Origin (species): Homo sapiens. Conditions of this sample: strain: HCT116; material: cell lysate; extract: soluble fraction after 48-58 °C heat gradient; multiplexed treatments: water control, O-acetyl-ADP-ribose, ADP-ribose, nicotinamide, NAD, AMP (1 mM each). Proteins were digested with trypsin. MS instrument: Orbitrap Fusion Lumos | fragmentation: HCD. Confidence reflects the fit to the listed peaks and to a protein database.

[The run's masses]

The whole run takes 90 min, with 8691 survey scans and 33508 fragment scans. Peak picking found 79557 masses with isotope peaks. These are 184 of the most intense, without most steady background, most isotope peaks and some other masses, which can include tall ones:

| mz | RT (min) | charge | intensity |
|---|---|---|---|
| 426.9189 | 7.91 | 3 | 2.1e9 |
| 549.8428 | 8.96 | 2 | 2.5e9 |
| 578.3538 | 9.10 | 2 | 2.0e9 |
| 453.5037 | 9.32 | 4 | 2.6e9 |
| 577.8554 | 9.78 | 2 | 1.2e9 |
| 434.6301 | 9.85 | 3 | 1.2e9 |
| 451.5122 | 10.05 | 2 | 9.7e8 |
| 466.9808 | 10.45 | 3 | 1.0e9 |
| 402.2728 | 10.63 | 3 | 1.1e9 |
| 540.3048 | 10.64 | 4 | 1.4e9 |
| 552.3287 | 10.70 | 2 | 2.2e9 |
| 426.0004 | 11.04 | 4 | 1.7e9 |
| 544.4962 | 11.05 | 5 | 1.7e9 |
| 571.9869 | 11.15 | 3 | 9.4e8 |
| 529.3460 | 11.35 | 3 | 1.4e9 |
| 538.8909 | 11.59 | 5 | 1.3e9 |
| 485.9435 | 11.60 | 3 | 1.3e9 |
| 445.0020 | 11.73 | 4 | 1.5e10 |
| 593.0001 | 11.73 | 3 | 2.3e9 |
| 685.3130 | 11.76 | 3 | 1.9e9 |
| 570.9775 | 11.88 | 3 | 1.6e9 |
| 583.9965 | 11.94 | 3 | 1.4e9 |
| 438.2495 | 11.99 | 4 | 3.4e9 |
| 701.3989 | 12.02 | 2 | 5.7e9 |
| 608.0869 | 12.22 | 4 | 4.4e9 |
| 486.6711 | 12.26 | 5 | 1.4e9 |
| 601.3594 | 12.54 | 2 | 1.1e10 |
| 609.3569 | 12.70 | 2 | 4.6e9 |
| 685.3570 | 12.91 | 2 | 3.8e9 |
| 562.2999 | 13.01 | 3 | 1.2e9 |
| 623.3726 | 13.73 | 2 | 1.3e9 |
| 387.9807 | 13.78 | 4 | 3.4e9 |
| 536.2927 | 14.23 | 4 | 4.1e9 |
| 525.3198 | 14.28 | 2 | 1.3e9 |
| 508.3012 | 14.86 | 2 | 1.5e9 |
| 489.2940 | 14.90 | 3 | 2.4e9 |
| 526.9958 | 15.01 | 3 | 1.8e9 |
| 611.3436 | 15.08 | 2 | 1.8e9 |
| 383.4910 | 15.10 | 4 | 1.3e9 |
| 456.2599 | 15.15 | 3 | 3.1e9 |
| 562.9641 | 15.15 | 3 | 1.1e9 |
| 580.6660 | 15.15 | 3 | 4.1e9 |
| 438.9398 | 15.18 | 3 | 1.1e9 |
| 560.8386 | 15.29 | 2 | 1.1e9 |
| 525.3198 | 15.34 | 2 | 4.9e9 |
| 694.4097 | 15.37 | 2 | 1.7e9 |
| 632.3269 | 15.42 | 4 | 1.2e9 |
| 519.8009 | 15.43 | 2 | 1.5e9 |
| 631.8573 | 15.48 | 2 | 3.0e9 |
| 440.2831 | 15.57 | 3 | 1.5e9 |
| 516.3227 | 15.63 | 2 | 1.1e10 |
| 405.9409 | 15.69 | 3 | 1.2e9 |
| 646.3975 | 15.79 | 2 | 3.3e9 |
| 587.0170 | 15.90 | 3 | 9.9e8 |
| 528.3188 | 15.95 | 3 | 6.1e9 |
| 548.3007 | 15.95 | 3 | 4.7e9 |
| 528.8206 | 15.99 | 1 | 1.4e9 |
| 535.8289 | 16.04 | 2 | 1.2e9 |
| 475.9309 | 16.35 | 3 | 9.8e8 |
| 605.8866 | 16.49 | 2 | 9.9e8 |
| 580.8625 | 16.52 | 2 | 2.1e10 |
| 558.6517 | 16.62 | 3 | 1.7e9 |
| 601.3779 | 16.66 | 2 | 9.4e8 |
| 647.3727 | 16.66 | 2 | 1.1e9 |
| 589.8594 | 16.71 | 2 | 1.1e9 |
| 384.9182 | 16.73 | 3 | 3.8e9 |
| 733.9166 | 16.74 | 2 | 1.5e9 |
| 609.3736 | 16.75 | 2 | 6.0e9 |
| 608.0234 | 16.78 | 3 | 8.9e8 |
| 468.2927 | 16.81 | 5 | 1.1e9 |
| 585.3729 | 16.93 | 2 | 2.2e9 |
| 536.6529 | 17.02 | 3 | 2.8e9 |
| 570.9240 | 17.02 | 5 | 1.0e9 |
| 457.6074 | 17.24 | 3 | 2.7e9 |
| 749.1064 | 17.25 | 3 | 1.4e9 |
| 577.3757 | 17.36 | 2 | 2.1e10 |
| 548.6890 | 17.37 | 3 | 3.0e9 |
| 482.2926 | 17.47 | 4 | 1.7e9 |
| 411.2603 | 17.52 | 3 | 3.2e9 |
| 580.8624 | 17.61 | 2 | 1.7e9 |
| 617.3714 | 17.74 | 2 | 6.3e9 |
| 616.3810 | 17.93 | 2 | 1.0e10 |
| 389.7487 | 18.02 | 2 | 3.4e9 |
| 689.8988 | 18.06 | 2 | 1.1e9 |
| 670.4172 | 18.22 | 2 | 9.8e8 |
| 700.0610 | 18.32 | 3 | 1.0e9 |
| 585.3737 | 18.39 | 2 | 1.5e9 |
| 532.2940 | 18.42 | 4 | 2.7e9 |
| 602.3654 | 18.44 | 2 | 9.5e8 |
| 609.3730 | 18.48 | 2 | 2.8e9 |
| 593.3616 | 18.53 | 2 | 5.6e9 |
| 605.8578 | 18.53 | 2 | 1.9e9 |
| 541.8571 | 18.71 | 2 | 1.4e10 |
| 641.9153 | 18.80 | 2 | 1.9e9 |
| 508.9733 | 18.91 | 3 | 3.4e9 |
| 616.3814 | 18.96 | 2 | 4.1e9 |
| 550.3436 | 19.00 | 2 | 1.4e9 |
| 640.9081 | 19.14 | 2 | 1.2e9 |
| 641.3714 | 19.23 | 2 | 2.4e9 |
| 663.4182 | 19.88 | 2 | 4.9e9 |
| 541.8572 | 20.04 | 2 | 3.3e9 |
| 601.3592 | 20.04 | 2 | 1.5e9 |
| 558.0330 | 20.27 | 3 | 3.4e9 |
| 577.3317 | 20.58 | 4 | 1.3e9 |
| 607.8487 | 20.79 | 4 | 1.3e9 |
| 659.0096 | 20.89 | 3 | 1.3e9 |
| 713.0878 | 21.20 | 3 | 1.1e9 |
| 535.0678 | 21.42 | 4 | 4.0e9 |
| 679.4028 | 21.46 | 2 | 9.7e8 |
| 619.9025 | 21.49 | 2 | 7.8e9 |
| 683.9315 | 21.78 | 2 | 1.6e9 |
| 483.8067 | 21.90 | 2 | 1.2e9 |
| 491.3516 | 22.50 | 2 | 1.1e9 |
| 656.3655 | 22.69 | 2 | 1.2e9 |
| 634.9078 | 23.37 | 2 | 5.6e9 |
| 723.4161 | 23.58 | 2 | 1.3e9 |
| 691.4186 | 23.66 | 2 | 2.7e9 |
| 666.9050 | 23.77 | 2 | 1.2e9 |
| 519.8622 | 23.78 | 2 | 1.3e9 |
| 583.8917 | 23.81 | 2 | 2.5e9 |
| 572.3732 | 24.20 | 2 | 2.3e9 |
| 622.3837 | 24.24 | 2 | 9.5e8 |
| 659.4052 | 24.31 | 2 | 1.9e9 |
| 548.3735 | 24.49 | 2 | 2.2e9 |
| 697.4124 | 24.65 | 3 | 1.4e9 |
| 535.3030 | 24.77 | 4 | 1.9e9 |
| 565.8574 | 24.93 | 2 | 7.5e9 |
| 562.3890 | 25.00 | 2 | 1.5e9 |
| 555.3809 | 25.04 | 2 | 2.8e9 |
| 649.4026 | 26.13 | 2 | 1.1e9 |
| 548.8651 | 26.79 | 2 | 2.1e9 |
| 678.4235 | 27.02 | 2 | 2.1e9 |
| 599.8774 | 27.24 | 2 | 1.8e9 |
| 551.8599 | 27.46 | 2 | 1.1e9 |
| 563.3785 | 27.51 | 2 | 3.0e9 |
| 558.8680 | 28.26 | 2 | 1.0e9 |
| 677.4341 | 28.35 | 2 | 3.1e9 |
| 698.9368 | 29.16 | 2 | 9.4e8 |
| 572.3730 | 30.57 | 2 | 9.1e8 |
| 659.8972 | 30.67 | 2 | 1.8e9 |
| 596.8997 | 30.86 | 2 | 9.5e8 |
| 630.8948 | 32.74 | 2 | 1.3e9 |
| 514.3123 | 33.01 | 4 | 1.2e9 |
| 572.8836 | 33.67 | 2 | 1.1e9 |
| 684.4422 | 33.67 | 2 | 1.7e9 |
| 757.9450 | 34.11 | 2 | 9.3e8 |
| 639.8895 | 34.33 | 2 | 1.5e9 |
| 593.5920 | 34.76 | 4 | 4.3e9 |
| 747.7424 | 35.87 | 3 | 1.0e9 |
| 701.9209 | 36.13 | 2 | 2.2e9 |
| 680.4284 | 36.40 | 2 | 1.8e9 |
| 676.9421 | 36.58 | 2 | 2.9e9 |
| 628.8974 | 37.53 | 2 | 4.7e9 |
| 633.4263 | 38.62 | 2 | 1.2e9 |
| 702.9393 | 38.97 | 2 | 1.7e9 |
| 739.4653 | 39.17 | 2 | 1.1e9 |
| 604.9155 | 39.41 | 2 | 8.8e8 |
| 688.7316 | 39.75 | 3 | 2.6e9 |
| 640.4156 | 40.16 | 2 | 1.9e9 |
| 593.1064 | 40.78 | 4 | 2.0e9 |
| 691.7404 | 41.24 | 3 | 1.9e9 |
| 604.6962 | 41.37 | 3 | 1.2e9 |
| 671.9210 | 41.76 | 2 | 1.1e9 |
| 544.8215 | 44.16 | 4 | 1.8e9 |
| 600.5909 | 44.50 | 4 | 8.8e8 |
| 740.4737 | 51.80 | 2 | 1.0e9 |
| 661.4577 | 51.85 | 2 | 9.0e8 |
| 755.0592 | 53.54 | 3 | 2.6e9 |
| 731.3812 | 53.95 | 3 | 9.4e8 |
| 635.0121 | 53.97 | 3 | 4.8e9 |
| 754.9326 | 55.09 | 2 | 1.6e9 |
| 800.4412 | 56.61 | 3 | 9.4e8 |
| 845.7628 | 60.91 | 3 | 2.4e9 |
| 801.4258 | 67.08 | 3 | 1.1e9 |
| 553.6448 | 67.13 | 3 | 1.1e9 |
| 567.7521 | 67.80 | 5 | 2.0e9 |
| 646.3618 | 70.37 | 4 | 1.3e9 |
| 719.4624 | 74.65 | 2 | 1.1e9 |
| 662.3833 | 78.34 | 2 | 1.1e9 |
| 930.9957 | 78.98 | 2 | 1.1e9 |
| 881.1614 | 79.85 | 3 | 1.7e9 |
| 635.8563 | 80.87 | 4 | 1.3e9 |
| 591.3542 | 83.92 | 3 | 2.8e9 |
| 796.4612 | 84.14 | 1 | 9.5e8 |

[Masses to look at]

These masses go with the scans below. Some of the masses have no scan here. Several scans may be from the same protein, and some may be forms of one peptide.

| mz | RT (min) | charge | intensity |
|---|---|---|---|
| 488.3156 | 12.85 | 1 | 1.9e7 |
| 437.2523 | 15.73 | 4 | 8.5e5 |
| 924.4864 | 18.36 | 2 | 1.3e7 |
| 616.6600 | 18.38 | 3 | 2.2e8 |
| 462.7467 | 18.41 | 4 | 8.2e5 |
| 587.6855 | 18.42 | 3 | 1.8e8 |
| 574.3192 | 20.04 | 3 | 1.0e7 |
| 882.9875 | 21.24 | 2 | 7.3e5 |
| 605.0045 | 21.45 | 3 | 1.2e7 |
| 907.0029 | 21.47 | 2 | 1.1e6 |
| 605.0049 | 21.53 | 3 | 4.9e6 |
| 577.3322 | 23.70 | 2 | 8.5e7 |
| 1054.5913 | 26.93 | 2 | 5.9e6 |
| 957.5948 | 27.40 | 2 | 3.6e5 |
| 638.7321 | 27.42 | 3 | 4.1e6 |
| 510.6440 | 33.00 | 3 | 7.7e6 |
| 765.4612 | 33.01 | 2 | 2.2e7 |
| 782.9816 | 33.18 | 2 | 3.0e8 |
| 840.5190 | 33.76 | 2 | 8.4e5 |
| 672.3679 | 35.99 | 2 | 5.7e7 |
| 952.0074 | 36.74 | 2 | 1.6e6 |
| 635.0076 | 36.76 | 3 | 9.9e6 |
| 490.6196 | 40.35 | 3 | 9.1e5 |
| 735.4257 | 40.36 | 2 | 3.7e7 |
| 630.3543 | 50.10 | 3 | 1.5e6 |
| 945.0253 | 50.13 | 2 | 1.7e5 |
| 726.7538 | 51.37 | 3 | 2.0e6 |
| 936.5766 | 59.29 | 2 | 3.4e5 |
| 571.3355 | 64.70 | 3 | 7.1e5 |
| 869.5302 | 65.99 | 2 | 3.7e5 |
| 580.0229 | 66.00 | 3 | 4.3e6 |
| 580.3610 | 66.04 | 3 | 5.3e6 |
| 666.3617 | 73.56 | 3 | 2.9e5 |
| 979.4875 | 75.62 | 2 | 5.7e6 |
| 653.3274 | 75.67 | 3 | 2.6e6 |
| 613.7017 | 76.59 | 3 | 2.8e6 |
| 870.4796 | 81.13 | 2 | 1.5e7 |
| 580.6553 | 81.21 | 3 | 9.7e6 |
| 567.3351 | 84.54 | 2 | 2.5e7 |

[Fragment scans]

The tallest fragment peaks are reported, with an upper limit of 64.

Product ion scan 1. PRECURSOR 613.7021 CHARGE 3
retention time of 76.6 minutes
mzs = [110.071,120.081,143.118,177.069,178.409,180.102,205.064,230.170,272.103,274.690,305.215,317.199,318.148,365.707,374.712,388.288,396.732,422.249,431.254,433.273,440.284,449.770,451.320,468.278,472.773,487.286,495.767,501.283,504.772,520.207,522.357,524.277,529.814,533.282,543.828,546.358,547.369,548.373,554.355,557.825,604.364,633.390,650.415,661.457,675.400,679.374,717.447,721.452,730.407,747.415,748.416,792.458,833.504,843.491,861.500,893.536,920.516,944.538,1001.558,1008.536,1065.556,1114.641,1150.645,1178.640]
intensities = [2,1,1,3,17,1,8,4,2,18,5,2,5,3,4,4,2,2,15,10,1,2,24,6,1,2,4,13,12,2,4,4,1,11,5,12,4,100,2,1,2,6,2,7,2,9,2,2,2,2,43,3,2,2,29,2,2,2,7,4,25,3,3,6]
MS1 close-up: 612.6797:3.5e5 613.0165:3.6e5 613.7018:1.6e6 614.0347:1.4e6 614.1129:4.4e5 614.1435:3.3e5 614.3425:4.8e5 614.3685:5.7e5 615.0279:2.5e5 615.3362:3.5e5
Peaks accounted for: int M(ox)G-CO = 177.069; int M(ox)G = 205.064; y_2^2 = 274.690; whole tag = 305.215; int LM(ox)G = 318.148; b_1 = 433.273; y_1 = 451.320; b_2 = 546.358; y_2 = 548.373; b_3 = 633.390; y_3 = 661.457; b_4-H2O = 730.407; b_4 = 748.416; a_5 = 833.504; b_5-H2O = 843.491; b_5 = 861.500; b_6-CH4SO = 944.538; b_7-CH4SO = 1001.558; b_6 = 1008.536; b_7 = 1065.556; b_8-CH4SO = 1114.641; a_8 = 1150.645; b_8 = 1178.640
Potential peptides:
1. (tmtpro)-QISDLM(ox)GLIPK(tmtpro) 99%
Source protein: E3 ubiquitin-protein ligase UBR5 (UBR5, O95071)

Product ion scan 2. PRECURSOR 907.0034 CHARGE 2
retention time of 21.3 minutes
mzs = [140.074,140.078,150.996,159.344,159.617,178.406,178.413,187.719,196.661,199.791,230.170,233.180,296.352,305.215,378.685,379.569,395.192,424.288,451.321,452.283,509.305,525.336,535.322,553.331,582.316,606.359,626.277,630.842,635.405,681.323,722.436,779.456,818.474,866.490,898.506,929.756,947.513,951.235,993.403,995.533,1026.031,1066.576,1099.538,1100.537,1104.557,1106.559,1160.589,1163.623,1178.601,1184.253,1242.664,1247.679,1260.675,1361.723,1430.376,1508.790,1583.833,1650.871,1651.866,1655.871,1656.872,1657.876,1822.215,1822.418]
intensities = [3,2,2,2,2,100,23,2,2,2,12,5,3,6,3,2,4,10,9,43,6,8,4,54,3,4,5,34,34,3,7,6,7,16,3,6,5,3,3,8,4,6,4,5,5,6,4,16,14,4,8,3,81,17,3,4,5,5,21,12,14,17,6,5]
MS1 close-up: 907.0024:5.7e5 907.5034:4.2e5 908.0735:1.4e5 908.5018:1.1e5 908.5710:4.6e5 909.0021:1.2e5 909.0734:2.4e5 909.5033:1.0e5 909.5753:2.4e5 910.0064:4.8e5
Peaks accounted for: whole tag = 305.215; int PPAE = 395.192; a_1 = 424.288; y_1 = 451.321; b_1 = 452.283; a_2 = 525.336; b_2-H2O = 535.322; b_2 = 553.331; y_9^2 = 582.316; y_10^2 = 630.842; y_3 = 635.405; y_4 = 722.436; y_5 = 779.456; b_5 = 818.474; y_6 = 866.490; b_6 = 947.513; y_7 = 995.533; y_8 = 1066.576; b_9-H2O = 1160.589; y_9 = 1163.623; b_9 = 1178.601; y_10-H2O = 1242.664; y_10 = 1260.675; y_11 = 1361.723
Potential peptides:
1. (tmtpro)-FTPPAESGSPSK(tmtpro) 99%
Source protein: Ras-associated and pleckstrin homology domains-containing protein 1 (RAPH1, Q70E73)

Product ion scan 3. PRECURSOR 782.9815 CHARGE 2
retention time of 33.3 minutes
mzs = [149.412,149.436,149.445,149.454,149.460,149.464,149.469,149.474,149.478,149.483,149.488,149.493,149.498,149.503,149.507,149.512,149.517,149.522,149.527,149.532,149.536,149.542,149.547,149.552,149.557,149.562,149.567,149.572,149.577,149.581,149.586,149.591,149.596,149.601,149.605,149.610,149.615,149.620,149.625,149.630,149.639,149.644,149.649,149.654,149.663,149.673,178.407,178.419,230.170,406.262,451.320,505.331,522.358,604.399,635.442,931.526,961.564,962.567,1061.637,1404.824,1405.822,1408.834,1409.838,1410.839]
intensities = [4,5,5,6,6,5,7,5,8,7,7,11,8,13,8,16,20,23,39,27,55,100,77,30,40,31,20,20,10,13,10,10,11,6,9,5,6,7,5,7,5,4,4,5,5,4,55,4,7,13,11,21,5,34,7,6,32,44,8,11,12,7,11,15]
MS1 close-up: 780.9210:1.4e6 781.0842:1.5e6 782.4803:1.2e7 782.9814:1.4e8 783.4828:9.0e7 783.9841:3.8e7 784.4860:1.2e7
Peaks accounted for: b_1 = 406.262; y_1 = 451.320; b_2 = 505.331; y_2 = 522.358; b_3 = 604.399; y_3 = 635.442; y_7 = 961.564
Potential peptides:
1. (tmtpro)-TVVPGGDLAK(tmtpro) 75%
Source protein: Tubulin alpha-1A chain (TUBA1A, Q71U36) (or a close relative), if the peptide is right

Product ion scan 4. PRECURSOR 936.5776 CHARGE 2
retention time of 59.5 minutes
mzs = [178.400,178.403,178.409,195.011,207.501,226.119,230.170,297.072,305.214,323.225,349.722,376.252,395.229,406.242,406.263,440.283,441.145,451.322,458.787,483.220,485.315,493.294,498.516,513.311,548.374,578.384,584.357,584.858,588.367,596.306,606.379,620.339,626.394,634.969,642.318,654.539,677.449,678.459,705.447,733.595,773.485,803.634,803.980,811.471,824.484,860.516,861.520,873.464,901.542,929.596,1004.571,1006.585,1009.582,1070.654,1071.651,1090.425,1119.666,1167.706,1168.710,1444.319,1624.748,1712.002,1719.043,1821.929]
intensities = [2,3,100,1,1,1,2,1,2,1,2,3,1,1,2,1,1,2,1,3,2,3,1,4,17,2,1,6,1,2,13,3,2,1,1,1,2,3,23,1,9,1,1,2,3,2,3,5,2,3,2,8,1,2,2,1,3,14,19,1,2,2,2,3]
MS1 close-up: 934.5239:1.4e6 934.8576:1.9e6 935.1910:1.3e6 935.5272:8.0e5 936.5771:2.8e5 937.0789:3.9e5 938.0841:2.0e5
Peaks accounted for: whole tag = 305.214; int PPLS = 395.229; b_1 = 406.263; y_1 = 451.322; b_2 = 493.294; y_2 = 548.374; a_3 = 578.384; y_8^2 = 584.357; b_3-H2O = 588.367; b_3 = 606.379; int PPLSPQ = 620.339; a_4 = 677.449; b_4 = 705.447; y_4 = 773.485; y_5 = 860.516; y_7 = 1070.654; y_7 isotope = 1071.651; y_8 = 1167.706; y_8 isotope = 1168.710
Potential peptides:
1. (tmtpro)-TSLVPPLSPQPK(tmtpro) 99%
Source protein: Ras-associated and pleckstrin homology domains-containing protein 1 (RAPH1, Q70E73)

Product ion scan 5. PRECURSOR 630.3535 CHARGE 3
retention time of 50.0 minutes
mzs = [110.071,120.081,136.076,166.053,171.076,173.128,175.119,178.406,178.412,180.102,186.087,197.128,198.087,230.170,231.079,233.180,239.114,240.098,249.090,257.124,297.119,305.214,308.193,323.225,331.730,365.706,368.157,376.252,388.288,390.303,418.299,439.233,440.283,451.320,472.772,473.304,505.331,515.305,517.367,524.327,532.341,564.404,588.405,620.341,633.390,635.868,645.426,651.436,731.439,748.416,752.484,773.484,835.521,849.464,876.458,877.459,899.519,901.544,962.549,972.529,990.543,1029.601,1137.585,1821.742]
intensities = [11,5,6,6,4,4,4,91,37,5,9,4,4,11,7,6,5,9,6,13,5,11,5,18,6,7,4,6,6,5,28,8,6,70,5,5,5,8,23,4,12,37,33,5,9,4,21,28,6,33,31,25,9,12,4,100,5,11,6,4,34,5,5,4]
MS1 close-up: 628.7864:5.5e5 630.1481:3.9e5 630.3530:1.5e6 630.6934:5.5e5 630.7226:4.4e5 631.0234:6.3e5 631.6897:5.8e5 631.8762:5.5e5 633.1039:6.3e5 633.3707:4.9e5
Peaks accounted for: int M(ox)T-H2O = 231.079; int M(ox)T = 249.090; whole tag = 305.214; a_1 = 390.303; b_1 = 418.299; y_1 = 451.320; b_2 = 532.341; y_2 = 564.404; b_3 = 633.390; y_3 = 651.436; b_4 = 748.416; y_4 = 752.484; y_5-CH4SO = 835.521; a_5 = 849.464; b_5 = 877.459; y_5 = 899.519; a_6 = 962.549; b_6-H2O = 972.529; b_6 = 990.543; b_7 = 1137.585
Potential peptides:
1. (tmtpro)-INTDEIM(ox)TSLK(tmtpro) 99%
Source protein: Collagen alpha-1(III) chain (COL3A1, P02461)

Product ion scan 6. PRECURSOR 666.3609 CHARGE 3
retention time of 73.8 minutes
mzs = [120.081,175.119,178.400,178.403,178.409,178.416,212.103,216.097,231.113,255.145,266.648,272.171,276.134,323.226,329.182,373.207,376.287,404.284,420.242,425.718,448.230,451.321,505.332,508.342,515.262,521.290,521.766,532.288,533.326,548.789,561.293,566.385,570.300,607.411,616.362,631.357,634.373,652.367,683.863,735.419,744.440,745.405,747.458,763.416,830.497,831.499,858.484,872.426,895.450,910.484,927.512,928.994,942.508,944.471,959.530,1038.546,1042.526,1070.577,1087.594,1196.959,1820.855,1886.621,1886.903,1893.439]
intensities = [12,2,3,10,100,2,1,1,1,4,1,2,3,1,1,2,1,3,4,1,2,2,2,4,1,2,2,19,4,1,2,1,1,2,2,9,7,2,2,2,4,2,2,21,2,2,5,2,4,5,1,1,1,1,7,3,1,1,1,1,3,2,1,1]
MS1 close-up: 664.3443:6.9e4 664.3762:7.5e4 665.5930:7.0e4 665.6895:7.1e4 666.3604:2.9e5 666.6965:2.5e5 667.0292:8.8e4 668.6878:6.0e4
Peaks accounted for: imm. F = 120.081; y_1 = 175.119; y_2-NH3 = 255.145; y_4^2 = 266.648; y_2 = 272.171; int TNL = 329.182; b_1 = 420.242; a_2 = 505.332; y_4-NH3 = 515.262; y_4 = 532.288; b_2 = 533.326; b_3-H2O = 616.362; y_5 = 631.357; b_3 = 634.373; a_4 = 735.419; y_6 = 744.440; b_4-H2O = 745.405; b_4 = 763.416; y_7 = 858.484; b_5 = 910.484; y_8-NH3 = 942.508; y_8 = 959.530; b_6 = 1038.546; y_9 = 1087.594
Potential peptides:
1. (tmtpro)-DLTEFQTNLVPYPR 99%
Source protein: Tubulin alpha-1A chain (TUBA1A, Q71U36) (or a close relative)

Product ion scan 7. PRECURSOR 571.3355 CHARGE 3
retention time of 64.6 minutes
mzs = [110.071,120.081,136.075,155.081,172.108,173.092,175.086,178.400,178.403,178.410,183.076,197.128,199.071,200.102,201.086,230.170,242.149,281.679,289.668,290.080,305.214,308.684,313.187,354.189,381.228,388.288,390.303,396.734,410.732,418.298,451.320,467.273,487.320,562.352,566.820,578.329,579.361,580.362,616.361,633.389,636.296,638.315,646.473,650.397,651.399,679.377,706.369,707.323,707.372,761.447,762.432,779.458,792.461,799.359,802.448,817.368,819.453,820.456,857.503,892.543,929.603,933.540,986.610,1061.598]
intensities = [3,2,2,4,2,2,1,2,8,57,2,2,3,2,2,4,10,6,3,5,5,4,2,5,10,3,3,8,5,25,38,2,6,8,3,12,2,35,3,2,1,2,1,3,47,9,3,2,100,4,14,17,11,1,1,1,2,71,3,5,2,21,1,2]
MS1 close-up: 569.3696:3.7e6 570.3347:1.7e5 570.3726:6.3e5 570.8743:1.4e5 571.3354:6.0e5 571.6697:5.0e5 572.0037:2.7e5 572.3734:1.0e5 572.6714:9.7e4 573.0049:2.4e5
Peaks accounted for: int QA-CO = 172.108; int AE-CO = 173.092; int AE-H2O = 183.076; int QA = 200.102; int AE = 201.086; int LQ = 242.149; y_2-H2O^2 = 281.679; int C(cam)E = 290.080; whole tag = 305.214; int LQA = 313.187; y_4-H2O^2 = 381.228; a_1 = 390.303; b_1 = 418.298; y_1 = 451.320; y_2-H2O = 562.352; b_2 = 578.329; y_2 = 580.362; y_3-H2O = 633.389; y_3 = 651.399; a_3 = 679.377; b_3 = 707.372; y_4-H2O = 761.447; y_4-NH3 = 762.432; y_4 = 779.458; a_4 = 792.461; b_4-H2O = 802.448; b_4 = 820.456; y_5 = 892.543; b_5 = 933.540; b_6 = 1061.598
Potential peptides:
1. (tmtpro)-IC(cam)EILQAEK(tmtpro) 99%
Source protein: Centromere protein F (CENPF, P49454)

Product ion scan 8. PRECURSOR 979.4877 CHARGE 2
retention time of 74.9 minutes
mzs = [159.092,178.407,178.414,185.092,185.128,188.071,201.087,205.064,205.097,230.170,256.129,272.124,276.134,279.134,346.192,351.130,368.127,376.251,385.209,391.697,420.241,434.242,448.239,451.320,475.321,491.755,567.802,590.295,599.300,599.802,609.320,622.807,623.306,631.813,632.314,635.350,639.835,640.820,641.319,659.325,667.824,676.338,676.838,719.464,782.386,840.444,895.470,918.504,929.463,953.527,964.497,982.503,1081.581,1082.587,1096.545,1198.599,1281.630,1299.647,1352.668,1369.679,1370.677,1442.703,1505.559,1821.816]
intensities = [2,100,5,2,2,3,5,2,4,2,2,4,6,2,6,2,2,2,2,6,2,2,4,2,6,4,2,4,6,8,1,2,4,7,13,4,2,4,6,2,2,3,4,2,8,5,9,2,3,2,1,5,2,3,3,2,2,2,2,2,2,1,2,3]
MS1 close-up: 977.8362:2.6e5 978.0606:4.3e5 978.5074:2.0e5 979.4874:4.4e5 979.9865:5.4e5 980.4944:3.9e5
Peaks accounted for: imm. W = 159.092; y_1 = 205.097; y_2 = 276.134; b_1 = 376.251; b_2 = 475.321; b_3 = 635.350; b_4 = 782.386; b_5 = 895.470; b_6-CH4SO = 918.504; b_6-H2O = 964.497; b_6 = 982.503; b_7 = 1096.545; b_10 = 1369.679; b_10 isotope = 1370.677
Potential peptides:
1. (tmtpro)-AVC(cam)M(ox)LSNTTAIAEAW 99%
Source protein: Tubulin alpha-1A chain (TUBA1A, Q71U36) (or a close relative)

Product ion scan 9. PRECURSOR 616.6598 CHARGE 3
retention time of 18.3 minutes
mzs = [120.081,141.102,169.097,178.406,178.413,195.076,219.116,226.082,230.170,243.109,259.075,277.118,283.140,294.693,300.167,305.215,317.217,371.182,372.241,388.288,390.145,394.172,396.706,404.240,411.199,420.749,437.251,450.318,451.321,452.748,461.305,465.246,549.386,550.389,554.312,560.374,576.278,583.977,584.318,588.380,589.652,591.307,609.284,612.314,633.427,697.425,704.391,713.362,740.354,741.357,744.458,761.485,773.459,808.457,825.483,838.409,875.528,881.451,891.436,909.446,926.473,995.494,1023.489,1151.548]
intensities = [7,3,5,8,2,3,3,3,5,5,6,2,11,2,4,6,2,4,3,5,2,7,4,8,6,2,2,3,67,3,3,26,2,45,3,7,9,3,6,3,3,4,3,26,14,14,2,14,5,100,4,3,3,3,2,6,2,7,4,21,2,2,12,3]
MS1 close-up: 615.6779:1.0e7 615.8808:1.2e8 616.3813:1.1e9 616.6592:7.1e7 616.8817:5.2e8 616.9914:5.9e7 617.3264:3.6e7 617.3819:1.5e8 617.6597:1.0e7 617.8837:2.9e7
Peaks accounted for: imm. F = 120.081; int PA-CO = 141.102; int PA = 169.097; int NQ = 243.109; int FE = 277.118; int PAN = 283.140; whole tag = 305.215; int NQM(ox) = 390.145; int PANQ = 411.199; a_1 = 437.251; y_1 = 451.321; b_1 = 465.246; y_2 = 550.389; y_7^2 = 554.312; a_2 = 584.318; b_2 = 612.314; y_3-CH4SO = 633.427; y_3 = 697.425; a_3 = 713.362; b_3 = 741.357; y_4-CH4SO = 761.485; y_4-NH3 = 808.457; y_4 = 825.483; b_4 = 838.409; y_5-CH4SO = 875.528; a_5 = 881.451; b_5-H2O = 891.436; b_5 = 909.446; a_6 = 995.494; b_6 = 1023.489; b_7 = 1151.548
Potential peptides:
1. (tmtpro)-C(cam)FEPANQM(ox)VK(tmtpro) 99%
Source protein: Tubulin alpha-1A chain (TUBA1A, Q71U36) (or a close relative)

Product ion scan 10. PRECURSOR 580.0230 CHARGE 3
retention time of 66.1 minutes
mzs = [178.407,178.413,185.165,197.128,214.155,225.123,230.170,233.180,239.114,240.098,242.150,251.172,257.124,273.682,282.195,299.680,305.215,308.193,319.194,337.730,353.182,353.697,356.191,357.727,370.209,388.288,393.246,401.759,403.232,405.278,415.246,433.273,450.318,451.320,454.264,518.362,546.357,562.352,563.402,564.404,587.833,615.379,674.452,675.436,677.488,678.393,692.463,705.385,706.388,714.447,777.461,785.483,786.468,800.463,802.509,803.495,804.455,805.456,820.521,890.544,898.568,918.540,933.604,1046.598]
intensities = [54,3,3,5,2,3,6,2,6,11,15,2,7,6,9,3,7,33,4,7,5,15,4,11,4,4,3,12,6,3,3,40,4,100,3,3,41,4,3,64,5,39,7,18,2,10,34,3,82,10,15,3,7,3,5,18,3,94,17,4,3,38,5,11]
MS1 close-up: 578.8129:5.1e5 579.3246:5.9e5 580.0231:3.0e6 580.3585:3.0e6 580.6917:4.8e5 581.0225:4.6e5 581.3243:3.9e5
Peaks accounted for: int LQ-CO = 214.155; int LQ = 242.150; int QQ = 257.124; whole tag = 305.215; int LQQ = 370.209; a_1 = 405.278; b_1 = 433.273; y_1 = 451.320; a_2 = 518.362; b_2 = 546.357; y_2 = 564.404; y_3-H2O = 674.452; y_3-NH3 = 675.436; a_3 = 678.393; y_3 = 692.463; b_3 = 706.388; a_4 = 777.461; y_4-H2O = 802.509; y_4-NH3 = 803.495; b_4 = 805.456; y_4 = 820.521; a_5 = 890.544; b_5 = 918.540; y_5 = 933.604; b_6 = 1046.598
Potential peptides:
1. (tmtpro)-QLC(cam)VLQQLK(tmtpro) 99%
Source protein: Centromere protein F (CENPF, P49454)

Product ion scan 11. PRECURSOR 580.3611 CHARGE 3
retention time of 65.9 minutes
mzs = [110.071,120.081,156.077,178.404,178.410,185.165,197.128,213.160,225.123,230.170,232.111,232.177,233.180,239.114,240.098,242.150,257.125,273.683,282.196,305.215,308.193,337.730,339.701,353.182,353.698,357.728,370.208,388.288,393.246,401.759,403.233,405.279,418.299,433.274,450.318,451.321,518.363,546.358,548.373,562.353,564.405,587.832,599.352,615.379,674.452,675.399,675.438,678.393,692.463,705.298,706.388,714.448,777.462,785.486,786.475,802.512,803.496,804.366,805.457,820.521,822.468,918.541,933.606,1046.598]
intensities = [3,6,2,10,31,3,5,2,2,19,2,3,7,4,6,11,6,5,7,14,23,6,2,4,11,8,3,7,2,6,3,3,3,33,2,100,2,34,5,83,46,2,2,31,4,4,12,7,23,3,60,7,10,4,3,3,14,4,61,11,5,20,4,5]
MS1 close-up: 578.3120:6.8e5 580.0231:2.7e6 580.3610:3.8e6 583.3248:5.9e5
Peaks accounted for: int VL-CO = 185.165; int VL = 213.160; int LQ = 242.150; int QQ = 257.125; whole tag = 305.215; int LQQ = 370.208; a_1 = 405.279; b_1 = 433.274; y_1 = 451.321; a_2 = 518.363; b_2 = 546.358; y_2 = 564.405; y_3-H2O = 674.452; y_3-NH3 = 675.438; a_3 = 678.393; y_3 = 692.463; b_3 = 706.388; a_4 = 777.462; y_4-H2O = 802.512; y_4-NH3 = 803.496; b_4 = 805.457; y_4 = 820.521; b_5 = 918.541; y_5 = 933.606; b_6 = 1046.598
Potential peptides:
1. (tmtpro)-QLC(cam)VLQQLK(tmtpro) as its M+1 isotope 90%
Source protein: Centromere protein F (CENPF, P49454)

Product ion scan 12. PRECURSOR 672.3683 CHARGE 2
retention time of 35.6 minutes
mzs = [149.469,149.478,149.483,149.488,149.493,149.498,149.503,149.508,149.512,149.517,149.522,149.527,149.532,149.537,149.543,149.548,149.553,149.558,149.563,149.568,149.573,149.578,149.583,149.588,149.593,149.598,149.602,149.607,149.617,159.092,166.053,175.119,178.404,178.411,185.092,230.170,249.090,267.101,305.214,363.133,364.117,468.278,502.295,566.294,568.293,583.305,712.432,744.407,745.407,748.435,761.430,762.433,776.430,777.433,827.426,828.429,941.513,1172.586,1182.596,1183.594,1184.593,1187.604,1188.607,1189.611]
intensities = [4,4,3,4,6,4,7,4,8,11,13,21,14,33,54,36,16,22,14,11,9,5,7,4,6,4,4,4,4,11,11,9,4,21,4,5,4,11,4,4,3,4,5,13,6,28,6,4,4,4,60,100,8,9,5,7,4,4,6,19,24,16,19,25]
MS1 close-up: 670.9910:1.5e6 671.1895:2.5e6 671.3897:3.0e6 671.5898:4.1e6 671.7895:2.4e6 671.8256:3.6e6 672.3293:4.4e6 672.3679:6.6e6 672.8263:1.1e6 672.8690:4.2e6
Peaks accounted for: y_1 = 175.119; whole tag = 305.214; b_1 = 468.278; b_2 = 583.305; y_6-NH3 = 744.407; y_6 = 761.430; b_4 = 827.426
Potential peptides:
1. (tmtpro)-YDPFLQTR 90%
Source protein: Elongator complex protein 3 (ELP3, Q9H9T3)

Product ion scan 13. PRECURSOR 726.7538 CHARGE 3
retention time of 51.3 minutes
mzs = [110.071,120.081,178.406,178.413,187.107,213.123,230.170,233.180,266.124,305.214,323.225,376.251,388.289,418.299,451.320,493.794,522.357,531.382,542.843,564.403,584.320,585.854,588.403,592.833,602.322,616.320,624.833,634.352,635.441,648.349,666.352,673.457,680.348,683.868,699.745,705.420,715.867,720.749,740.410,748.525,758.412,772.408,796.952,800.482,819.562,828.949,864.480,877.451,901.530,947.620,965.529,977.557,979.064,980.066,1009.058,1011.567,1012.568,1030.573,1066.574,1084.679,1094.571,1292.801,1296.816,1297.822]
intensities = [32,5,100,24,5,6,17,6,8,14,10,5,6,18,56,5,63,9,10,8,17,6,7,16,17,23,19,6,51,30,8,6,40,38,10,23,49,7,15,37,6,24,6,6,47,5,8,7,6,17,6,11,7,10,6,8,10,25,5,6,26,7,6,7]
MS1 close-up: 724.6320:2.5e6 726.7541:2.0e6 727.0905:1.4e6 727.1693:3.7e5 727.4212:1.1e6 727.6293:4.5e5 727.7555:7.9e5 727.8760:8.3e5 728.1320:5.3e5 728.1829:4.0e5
Peaks accounted for: imm. H = 110.071; int HQ = 266.124; whole tag = 305.214; b_1 = 418.299; y_1 = 451.320; y_2 = 522.357; b_2 = 531.382; y_7^2 = 542.843; b_3 = 588.403; b_8^2 = 616.320; y_3 = 635.441; b_9^2 = 680.348; precursor-CH4SO^3 = 705.420; b_10^2 = 715.867; precursor-H2O^3 = 720.749; y_4 = 748.525; b_11^2 = 772.408; b_5-CH4SO = 800.482; y_5 = 819.562; b_12^2 = 828.949; b_5 = 864.480; b_6-CH4SO = 901.530; y_6 = 947.620; b_6 = 965.529; b_7-CH4SO = 1030.573; a_7 = 1066.574; y_7 = 1084.679; b_7 = 1094.571
Potential peptides:
1. (tmtpro)-LLGM(ox)ETEHQALLAK(tmtpro) 99%
Source protein: Tuftelin (TUFT1, Q9NNX1)

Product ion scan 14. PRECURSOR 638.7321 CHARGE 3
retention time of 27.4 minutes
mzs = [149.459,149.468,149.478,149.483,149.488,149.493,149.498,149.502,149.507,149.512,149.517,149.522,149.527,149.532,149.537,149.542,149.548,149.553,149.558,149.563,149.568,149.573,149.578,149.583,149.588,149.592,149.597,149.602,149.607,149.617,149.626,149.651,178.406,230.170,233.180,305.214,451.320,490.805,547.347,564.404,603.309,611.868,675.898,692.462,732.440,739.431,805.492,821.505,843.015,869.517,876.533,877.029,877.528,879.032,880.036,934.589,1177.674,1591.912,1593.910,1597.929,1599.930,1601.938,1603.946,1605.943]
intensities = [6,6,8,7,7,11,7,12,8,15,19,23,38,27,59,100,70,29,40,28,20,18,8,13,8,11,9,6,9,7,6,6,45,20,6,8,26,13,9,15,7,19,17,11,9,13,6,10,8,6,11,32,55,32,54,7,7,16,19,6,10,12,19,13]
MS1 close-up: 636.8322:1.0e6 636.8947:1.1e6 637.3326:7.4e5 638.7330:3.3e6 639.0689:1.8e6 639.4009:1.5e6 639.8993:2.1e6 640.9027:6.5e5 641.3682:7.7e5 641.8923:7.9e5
Peaks accounted for: whole tag = 305.214; y_1 = 451.320; b_3^2 = 490.805; b_4^2 = 547.347; y_2 = 564.404; b_5^2 = 611.868; b_6^2 = 675.898; y_3 = 692.462; b_7^2 = 732.440; y_4 = 821.505; y_5 = 934.589; y_7 = 1177.674
Potential peptides:
1. (tmtpro)-K(tmtpro)NELEQLK(tmtpro) 90%
Source protein: Centromere protein F (CENPF, P49454)

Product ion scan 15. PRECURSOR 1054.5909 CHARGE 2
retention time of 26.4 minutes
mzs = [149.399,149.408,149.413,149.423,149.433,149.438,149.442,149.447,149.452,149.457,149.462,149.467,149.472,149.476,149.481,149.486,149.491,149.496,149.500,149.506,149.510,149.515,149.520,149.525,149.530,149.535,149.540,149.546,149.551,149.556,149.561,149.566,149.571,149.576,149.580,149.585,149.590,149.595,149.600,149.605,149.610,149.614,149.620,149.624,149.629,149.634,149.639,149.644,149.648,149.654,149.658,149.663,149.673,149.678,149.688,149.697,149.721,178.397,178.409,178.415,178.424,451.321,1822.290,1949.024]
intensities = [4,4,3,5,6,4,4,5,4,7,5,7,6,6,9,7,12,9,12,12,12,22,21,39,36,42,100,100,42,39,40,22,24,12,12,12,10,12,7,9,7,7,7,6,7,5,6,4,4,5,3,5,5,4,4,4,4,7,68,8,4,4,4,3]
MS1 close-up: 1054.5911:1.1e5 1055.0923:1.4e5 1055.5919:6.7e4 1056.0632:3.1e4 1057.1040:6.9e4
Peaks accounted for: y_1 = 451.321
Potential peptides:
1. (tmtpro)-AVQNQWQLQQEK(tmtpro) 60%
Source protein: Outer kinetochore KNL1 complex subunit ZWINT (ZWINT, O95229), if the peptide is right

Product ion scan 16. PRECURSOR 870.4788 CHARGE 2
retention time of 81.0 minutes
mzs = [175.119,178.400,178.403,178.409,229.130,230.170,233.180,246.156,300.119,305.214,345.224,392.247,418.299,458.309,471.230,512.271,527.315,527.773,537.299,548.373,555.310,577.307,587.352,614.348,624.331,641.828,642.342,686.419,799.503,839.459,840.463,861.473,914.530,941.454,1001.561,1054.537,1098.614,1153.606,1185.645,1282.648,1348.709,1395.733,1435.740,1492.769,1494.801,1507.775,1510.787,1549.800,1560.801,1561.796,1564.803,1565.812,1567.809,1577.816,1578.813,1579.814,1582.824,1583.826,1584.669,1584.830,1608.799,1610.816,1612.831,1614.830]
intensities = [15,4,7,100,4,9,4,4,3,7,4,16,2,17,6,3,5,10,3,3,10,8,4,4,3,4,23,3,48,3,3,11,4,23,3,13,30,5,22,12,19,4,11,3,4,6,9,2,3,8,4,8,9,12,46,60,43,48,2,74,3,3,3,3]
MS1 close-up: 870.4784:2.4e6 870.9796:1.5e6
Peaks accounted for: y_1 = 175.119; y_2-NH3 = 229.130; y_2 = 246.156; int PSD = 300.119; whole tag = 305.214; y_3 = 345.224; b_1 = 392.247; y_4 = 458.309; int PSDLV = 512.271; a_2 = 527.315; b_2-H2O = 537.299; b_2 = 555.310; y_5 = 587.352; a_3 = 614.348; b_3-H2O = 624.331; b_3 = 642.342; y_6 = 686.419; y_7 = 799.503; precursor-H2O^2 = 861.473; y_8 = 914.530; b_6 = 941.454; y_9 = 1001.561; b_7 = 1054.537; y_10 = 1098.614; b_8 = 1153.606; y_11 = 1185.645; b_9 = 1282.648; y_12 = 1348.709; b_10 = 1395.733; b_11 = 1494.801
Potential peptides:
1. (tmtpro)-SYSPSDLVELVAR 99%
Source protein: Elongator complex protein 3 (ELP3, Q9H9T3)

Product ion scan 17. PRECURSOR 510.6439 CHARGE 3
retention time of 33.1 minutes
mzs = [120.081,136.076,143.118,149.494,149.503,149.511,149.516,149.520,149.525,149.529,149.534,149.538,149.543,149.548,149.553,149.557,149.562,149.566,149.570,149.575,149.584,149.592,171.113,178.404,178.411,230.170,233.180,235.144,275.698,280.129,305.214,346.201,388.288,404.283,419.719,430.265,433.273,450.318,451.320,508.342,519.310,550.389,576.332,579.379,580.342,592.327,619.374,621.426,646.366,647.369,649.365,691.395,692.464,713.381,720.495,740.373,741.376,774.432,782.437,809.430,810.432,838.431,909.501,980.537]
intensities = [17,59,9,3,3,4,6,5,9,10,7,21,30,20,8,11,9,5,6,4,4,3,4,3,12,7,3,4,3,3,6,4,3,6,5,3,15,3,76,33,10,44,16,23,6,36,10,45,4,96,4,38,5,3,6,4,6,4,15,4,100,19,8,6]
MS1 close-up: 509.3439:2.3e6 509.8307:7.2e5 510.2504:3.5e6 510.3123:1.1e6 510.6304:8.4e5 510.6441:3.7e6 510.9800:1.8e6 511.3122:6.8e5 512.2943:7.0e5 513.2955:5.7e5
Peaks accounted for: imm. Y = 136.076; int VA-CO = 143.118; int VA = 171.113; y_2^2 = 275.698; whole tag = 305.214; b_1 = 404.283; y_1 = 451.320; b_2 = 519.310; y_2 = 550.389; b_3 = 576.332; a_4 = 619.374; y_3 = 621.426; b_4 = 647.369; y_4 = 720.495; a_5 = 782.437; b_5 = 810.432; b_6 = 909.501; b_7 = 980.537
Potential peptides:
1. (tmtpro)-VDGAYVAVK(tmtpro) 99%
Source protein: E3 ubiquitin-protein ligase UBR5 (UBR5, O95071)

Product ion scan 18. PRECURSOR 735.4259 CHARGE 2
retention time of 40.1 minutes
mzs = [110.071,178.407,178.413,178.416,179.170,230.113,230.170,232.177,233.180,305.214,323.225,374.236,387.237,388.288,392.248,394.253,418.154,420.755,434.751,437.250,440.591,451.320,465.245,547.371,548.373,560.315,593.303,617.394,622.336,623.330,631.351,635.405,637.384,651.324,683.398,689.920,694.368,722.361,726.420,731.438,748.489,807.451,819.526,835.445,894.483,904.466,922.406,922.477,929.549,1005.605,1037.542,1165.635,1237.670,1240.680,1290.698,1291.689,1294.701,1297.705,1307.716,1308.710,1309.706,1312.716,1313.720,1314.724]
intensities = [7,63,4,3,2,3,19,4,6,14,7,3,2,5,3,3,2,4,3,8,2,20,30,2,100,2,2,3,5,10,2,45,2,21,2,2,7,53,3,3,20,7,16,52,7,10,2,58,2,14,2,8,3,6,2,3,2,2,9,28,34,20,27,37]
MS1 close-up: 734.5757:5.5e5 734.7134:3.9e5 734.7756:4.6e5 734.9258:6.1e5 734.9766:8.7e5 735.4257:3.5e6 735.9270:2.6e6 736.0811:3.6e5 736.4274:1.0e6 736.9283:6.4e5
Peaks accounted for: whole tag = 305.214; a_1 = 437.250; y_1 = 451.320; b_1 = 465.245; y_2 = 548.373; y_3-H2O = 617.394; a_2 = 623.330; y_3 = 635.405; b_2 = 651.324; a_3 = 694.368; b_3 = 722.361; precursor-H2O^2 = 726.420; y_4 = 748.489; a_4 = 807.451; y_5 = 819.526; b_4 = 835.445; a_5 = 894.483; b_5-H2O = 904.466; b_5 = 922.477; y_6 = 1005.605
Potential peptides:
1. (tmtpro)-C(cam)WALSPK(tmtpro) 99%
Source protein: Inactive tyrosine-protein kinase 7 (PTK7, Q13308)

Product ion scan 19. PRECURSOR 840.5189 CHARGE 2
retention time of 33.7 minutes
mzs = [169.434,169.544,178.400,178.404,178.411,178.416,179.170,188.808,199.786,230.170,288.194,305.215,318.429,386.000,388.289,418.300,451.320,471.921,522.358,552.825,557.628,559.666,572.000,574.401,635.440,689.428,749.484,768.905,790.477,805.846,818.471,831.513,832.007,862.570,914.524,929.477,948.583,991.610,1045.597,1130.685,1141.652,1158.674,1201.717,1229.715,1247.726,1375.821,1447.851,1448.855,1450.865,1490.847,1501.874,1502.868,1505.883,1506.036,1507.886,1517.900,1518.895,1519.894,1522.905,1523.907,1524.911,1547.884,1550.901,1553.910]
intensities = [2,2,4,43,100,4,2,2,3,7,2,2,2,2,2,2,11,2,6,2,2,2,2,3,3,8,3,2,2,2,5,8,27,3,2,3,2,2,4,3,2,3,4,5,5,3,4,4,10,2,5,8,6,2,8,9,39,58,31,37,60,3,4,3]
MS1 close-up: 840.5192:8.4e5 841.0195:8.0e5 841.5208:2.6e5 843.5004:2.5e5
Peaks accounted for: whole tag = 305.215; b_1 = 418.300; y_1 = 451.320; y_2 = 522.358; b_2 = 574.401; y_3 = 635.440; b_3 = 689.428; y_4 = 749.484; a_4 = 790.477; b_4 = 818.471; precursor-H2O^2 = 831.513; precursor-NH3^2 = 832.007; y_5 = 862.570; b_5-NH3 = 914.524; y_6 = 991.610; b_6 = 1045.597; a_7 = 1130.685; b_7-NH3 = 1141.652; b_7 = 1158.674; a_8 = 1201.717; b_8 = 1229.715
Potential peptides:
1. (tmtpro)-LRDEINLAK(tmtpro) 99%
Source protein: Stromal interaction molecule 1 (STIM1, Q13586)

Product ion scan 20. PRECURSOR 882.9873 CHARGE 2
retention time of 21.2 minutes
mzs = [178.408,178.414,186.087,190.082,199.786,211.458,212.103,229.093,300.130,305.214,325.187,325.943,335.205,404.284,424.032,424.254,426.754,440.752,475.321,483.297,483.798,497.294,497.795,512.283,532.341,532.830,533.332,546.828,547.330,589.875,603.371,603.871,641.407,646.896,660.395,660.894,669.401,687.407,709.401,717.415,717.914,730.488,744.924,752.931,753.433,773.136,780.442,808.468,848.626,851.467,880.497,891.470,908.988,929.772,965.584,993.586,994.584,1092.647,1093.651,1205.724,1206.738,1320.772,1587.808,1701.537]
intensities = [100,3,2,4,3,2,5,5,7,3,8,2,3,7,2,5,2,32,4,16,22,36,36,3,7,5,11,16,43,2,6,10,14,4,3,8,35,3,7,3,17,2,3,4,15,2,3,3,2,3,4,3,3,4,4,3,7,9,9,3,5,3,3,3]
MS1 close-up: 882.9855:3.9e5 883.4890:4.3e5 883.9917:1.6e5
Peaks accounted for: y_2 = 190.082; int NNA = 300.130; whole tag = 305.214; int PNI = 325.187; b_1 = 404.284; int PNIV = 424.254; b_2 = 475.321; b_7^2 = 497.294; b_7^2 isotope = 497.795; b_3 = 532.341; b_8^2 = 546.828; b_9^2 = 603.371; a_4 = 641.407; b_10^2 = 660.395; b_4 = 669.401; b_11^2 = 717.415; b_12^2 = 752.931; b_6 = 880.497; a_7 = 965.584; b_7 = 993.586; b_8 = 1092.647; b_8 isotope = 1093.651; b_9 = 1205.724
Potential peptides:
1. (tmtpro)-VAGHPNIVINNAAGN 99%
Source protein: 2,4-dienoyl-CoA reductase [(3E)-enoyl-CoA-producing], mitochondrial (DECR1, Q16698)

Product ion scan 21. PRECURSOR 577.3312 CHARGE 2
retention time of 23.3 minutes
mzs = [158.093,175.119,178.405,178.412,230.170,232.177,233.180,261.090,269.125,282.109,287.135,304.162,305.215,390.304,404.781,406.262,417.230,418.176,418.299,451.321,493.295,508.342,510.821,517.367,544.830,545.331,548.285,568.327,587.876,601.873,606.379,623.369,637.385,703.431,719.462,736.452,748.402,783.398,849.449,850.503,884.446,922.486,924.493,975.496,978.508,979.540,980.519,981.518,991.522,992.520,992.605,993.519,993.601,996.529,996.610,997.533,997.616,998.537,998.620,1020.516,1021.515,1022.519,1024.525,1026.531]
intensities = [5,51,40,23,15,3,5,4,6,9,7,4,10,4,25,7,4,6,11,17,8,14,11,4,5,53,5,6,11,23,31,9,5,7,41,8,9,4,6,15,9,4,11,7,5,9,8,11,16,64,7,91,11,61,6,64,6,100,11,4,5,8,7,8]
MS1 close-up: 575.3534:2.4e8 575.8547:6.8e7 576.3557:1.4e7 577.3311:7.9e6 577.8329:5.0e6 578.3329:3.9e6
Peaks accounted for: y_1-NH3 = 158.093; y_1 = 175.119; y_2-NH3 = 287.135; y_2 = 304.162; whole tag = 305.215; b_1 = 406.262; y_3-NH3 = 418.176; b_2 = 493.295; y_4 = 548.285; precursor-H2O^2 = 568.327; b_3 = 606.379; b_4 = 719.462; y_6 = 748.402; b_5 = 850.503; b_6 = 979.540
Potential peptides:
1. (tmtpro)-TSLLMER 99%
Source protein: Tubulin alpha-1A chain (TUBA1A, Q71U36) (or a close relative)

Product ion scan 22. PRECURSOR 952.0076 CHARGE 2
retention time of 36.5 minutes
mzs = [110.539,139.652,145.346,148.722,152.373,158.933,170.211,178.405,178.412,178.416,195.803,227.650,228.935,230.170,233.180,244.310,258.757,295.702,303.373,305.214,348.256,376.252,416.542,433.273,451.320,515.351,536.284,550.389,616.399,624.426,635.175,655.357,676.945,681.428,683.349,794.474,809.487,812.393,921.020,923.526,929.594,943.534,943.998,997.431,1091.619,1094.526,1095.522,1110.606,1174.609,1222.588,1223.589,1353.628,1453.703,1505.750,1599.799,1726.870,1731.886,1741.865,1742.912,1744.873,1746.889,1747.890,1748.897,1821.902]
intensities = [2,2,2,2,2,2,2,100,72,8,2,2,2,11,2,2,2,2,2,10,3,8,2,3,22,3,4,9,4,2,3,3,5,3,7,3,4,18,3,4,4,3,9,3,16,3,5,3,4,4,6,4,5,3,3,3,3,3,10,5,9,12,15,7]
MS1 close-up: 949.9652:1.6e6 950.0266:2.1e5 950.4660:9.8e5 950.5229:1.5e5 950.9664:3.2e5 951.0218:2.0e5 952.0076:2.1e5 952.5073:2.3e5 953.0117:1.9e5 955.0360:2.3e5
Peaks accounted for: whole tag = 305.214; a_1 = 348.256; b_1 = 376.252; y_1 = 451.320; b_2 = 536.284; y_2 = 550.389; a_3 = 655.357; y_3 = 681.428; b_3 = 683.349; y_4 = 809.487; b_4 = 812.393; y_5 = 923.526; y_7 = 1091.619; b_7 = 1094.526; b_8 = 1222.588; b_8 isotope = 1223.589; b_9 = 1353.628
Potential peptides:
1. (tmtpro)-AC(cam)FEPANQMVK(tmtpro) 99%
Source protein: Tubulin alpha-1A chain (TUBA1A, Q71U36) (or a close relative)

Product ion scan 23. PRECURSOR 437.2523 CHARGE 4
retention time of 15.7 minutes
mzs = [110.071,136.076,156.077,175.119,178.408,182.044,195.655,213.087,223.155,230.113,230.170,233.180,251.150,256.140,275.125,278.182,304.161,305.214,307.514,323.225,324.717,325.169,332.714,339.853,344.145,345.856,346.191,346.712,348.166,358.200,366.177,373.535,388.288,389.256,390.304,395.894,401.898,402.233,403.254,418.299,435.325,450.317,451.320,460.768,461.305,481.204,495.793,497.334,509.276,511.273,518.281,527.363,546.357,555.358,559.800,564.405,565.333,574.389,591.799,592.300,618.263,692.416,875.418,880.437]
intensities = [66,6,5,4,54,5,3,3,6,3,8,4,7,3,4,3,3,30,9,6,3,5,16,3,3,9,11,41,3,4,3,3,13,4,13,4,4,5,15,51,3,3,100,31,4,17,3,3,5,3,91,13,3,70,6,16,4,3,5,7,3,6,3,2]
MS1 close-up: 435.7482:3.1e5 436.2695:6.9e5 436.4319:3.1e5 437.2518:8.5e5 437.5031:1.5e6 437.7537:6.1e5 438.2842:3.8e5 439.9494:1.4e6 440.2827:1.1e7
Peaks accounted for: imm. H = 110.071; int HL-CO = 223.155; int HL = 251.150; int HH = 275.125; b_2^2 = 278.182; whole tag = 305.214; b_5^3 = 307.514; int LDD = 344.145; b_6^3 = 345.856; b_6^3 isotope = 346.191; b_3^2 = 346.712; int HLD = 366.177; a_1 = 390.304; b_4^2 = 403.254; b_1 = 418.299; y_1 = 451.320; b_5^2 = 460.768; int HLDD = 481.204; b_6-H2O^2 = 509.276; b_6^2 = 518.281; a_2 = 527.363; b_2 = 555.358; y_2 = 564.405; b_7^2 = 591.799; b_7^2 isotope = 592.300; b_3 = 692.416
Potential peptides:
1. (tmtpro)-IHHLDDM(ox)LK(tmtpro) 99%
Source protein: Tuftelin (TUFT1, Q9NNX1)

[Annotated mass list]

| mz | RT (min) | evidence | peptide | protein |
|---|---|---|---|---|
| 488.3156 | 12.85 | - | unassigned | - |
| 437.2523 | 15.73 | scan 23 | (tmtpro)-IHHLDDM(ox)LK(tmtpro) | TUFT1 |
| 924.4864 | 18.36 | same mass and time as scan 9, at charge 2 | (tmtpro)-C(cam)FEPANQM(ox)VK(tmtpro) | TUBA1A (or a close relative) |
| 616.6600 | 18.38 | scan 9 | (tmtpro)-C(cam)FEPANQM(ox)VK(tmtpro) | TUBA1A (or a close relative) |
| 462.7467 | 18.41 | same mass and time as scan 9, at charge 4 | (tmtpro)-C(cam)FEPANQM(ox)VK(tmtpro) | TUBA1A (or a close relative) |
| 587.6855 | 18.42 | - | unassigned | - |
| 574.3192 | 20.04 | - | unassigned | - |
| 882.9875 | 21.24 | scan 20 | (tmtpro)-VAGHPNIVINNAAGN | DECR1 |
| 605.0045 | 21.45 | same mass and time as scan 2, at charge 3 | (tmtpro)-FTPPAESGSPSK(tmtpro) | RAPH1 |
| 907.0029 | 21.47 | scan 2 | (tmtpro)-FTPPAESGSPSK(tmtpro) | RAPH1 |
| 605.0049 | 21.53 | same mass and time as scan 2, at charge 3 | (tmtpro)-FTPPAESGSPSK(tmtpro) | RAPH1 |
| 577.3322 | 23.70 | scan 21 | (tmtpro)-TSLLMER | TUBA1A (or a close relative) |
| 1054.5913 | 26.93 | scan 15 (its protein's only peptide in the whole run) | (tmtpro)-AVQNQWQLQQEK(tmtpro) (uncertain) | ZWINT, if the peptide is right (rests on one peptide) |
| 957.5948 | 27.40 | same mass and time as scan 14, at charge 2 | (tmtpro)-K(tmtpro)NELEQLK(tmtpro) | CENPF |
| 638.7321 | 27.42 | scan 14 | (tmtpro)-K(tmtpro)NELEQLK(tmtpro) | CENPF |
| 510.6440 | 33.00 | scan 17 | (tmtpro)-VDGAYVAVK(tmtpro) | UBR5 |
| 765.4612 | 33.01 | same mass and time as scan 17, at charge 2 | (tmtpro)-VDGAYVAVK(tmtpro) | UBR5 |
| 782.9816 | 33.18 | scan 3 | (tmtpro)-TVVPGGDLAK(tmtpro) (uncertain) | TUBA1A (or a close relative), if the peptide is right |
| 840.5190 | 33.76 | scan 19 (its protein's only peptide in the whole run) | (tmtpro)-LRDEINLAK(tmtpro) | STIM1 (rests on one peptide) |
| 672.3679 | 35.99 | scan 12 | (tmtpro)-YDPFLQTR | ELP3 |
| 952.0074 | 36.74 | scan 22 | (tmtpro)-AC(cam)FEPANQMVK(tmtpro) | TUBA1A (or a close relative) |
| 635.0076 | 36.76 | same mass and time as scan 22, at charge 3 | (tmtpro)-AC(cam)FEPANQMVK(tmtpro) | TUBA1A (or a close relative) |
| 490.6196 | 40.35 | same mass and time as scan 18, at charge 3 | (tmtpro)-C(cam)WALSPK(tmtpro) | PTK7 |
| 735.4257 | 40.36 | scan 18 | (tmtpro)-C(cam)WALSPK(tmtpro) | PTK7 |
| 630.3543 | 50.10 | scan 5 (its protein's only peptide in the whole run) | (tmtpro)-INTDEIM(ox)TSLK(tmtpro) | COL3A1 (rests on one peptide) |
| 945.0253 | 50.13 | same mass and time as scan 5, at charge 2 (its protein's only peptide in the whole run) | (tmtpro)-INTDEIM(ox)TSLK(tmtpro) | COL3A1 (rests on one peptide) |
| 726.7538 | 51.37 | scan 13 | (tmtpro)-LLGM(ox)ETEHQALLAK(tmtpro) | TUFT1 |
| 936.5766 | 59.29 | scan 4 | (tmtpro)-TSLVPPLSPQPK(tmtpro) | RAPH1 |
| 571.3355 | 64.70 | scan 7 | (tmtpro)-IC(cam)EILQAEK(tmtpro) | CENPF |
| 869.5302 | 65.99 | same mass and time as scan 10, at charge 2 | (tmtpro)-QLC(cam)VLQQLK(tmtpro) | CENPF |
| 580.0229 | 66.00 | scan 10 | (tmtpro)-QLC(cam)VLQQLK(tmtpro) | CENPF |
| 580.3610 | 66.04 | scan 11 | (tmtpro)-QLC(cam)VLQQLK(tmtpro) as its M+1 isotope | CENPF |
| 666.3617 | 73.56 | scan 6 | (tmtpro)-DLTEFQTNLVPYPR | TUBA1A (or a close relative) |
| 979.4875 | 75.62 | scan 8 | (tmtpro)-AVC(cam)M(ox)LSNTTAIAEAW | TUBA1A (or a close relative) |
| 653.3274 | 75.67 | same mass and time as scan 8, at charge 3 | (tmtpro)-AVC(cam)M(ox)LSNTTAIAEAW | TUBA1A (or a close relative) |
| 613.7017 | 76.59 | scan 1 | (tmtpro)-QISDLM(ox)GLIPK(tmtpro) | UBR5 |
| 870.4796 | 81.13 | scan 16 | (tmtpro)-SYSPSDLVELVAR | ELP3 |
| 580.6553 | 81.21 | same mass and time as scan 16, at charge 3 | (tmtpro)-SYSPSDLVELVAR | ELP3 |
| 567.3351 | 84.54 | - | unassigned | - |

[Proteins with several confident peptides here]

- Scans 1 and 17: 2 peptides of E3 ubiquitin-protein ligase UBR5 (UBR5, O95071). These scans cover residues 673-681 and 1794-1804 of its 2799 residues.
- Scans 2 and 4: 2 peptides of Ras-associated and pleckstrin homology domains-containing protein 1 (RAPH1, Q70E73). These scans cover residues 603-614 and 1004-1015 of its 1250 residues.
- Scans 6, 8, 9, 21 and 22: 5 peptides of Tubulin alpha-1A chain (TUBA1A, Q71U36). These scans cover residues 150-156, 251-264, 294-304 and 374-388 of its 451 residues. Each could also come from a close relative. Scan 3 may belong here too.
- Scans 7, 10, 11 and 14: 3 peptides of Centromere protein F (CENPF, P49454). These scans cover residues 1068-1075, 1306-1314 and 2317-2325 of its 3114 residues.
- Scans 12 and 16: 2 peptides of Elongator complex protein 3 (ELP3, Q9H9T3). These scans cover residues 142-149 and 339-351 of its 547 residues.
- Scans 13 and 23: 2 peptides of Tuftelin (TUFT1, Q9NNX1). These scans cover residues 236-249 and 288-296 of its 390 residues.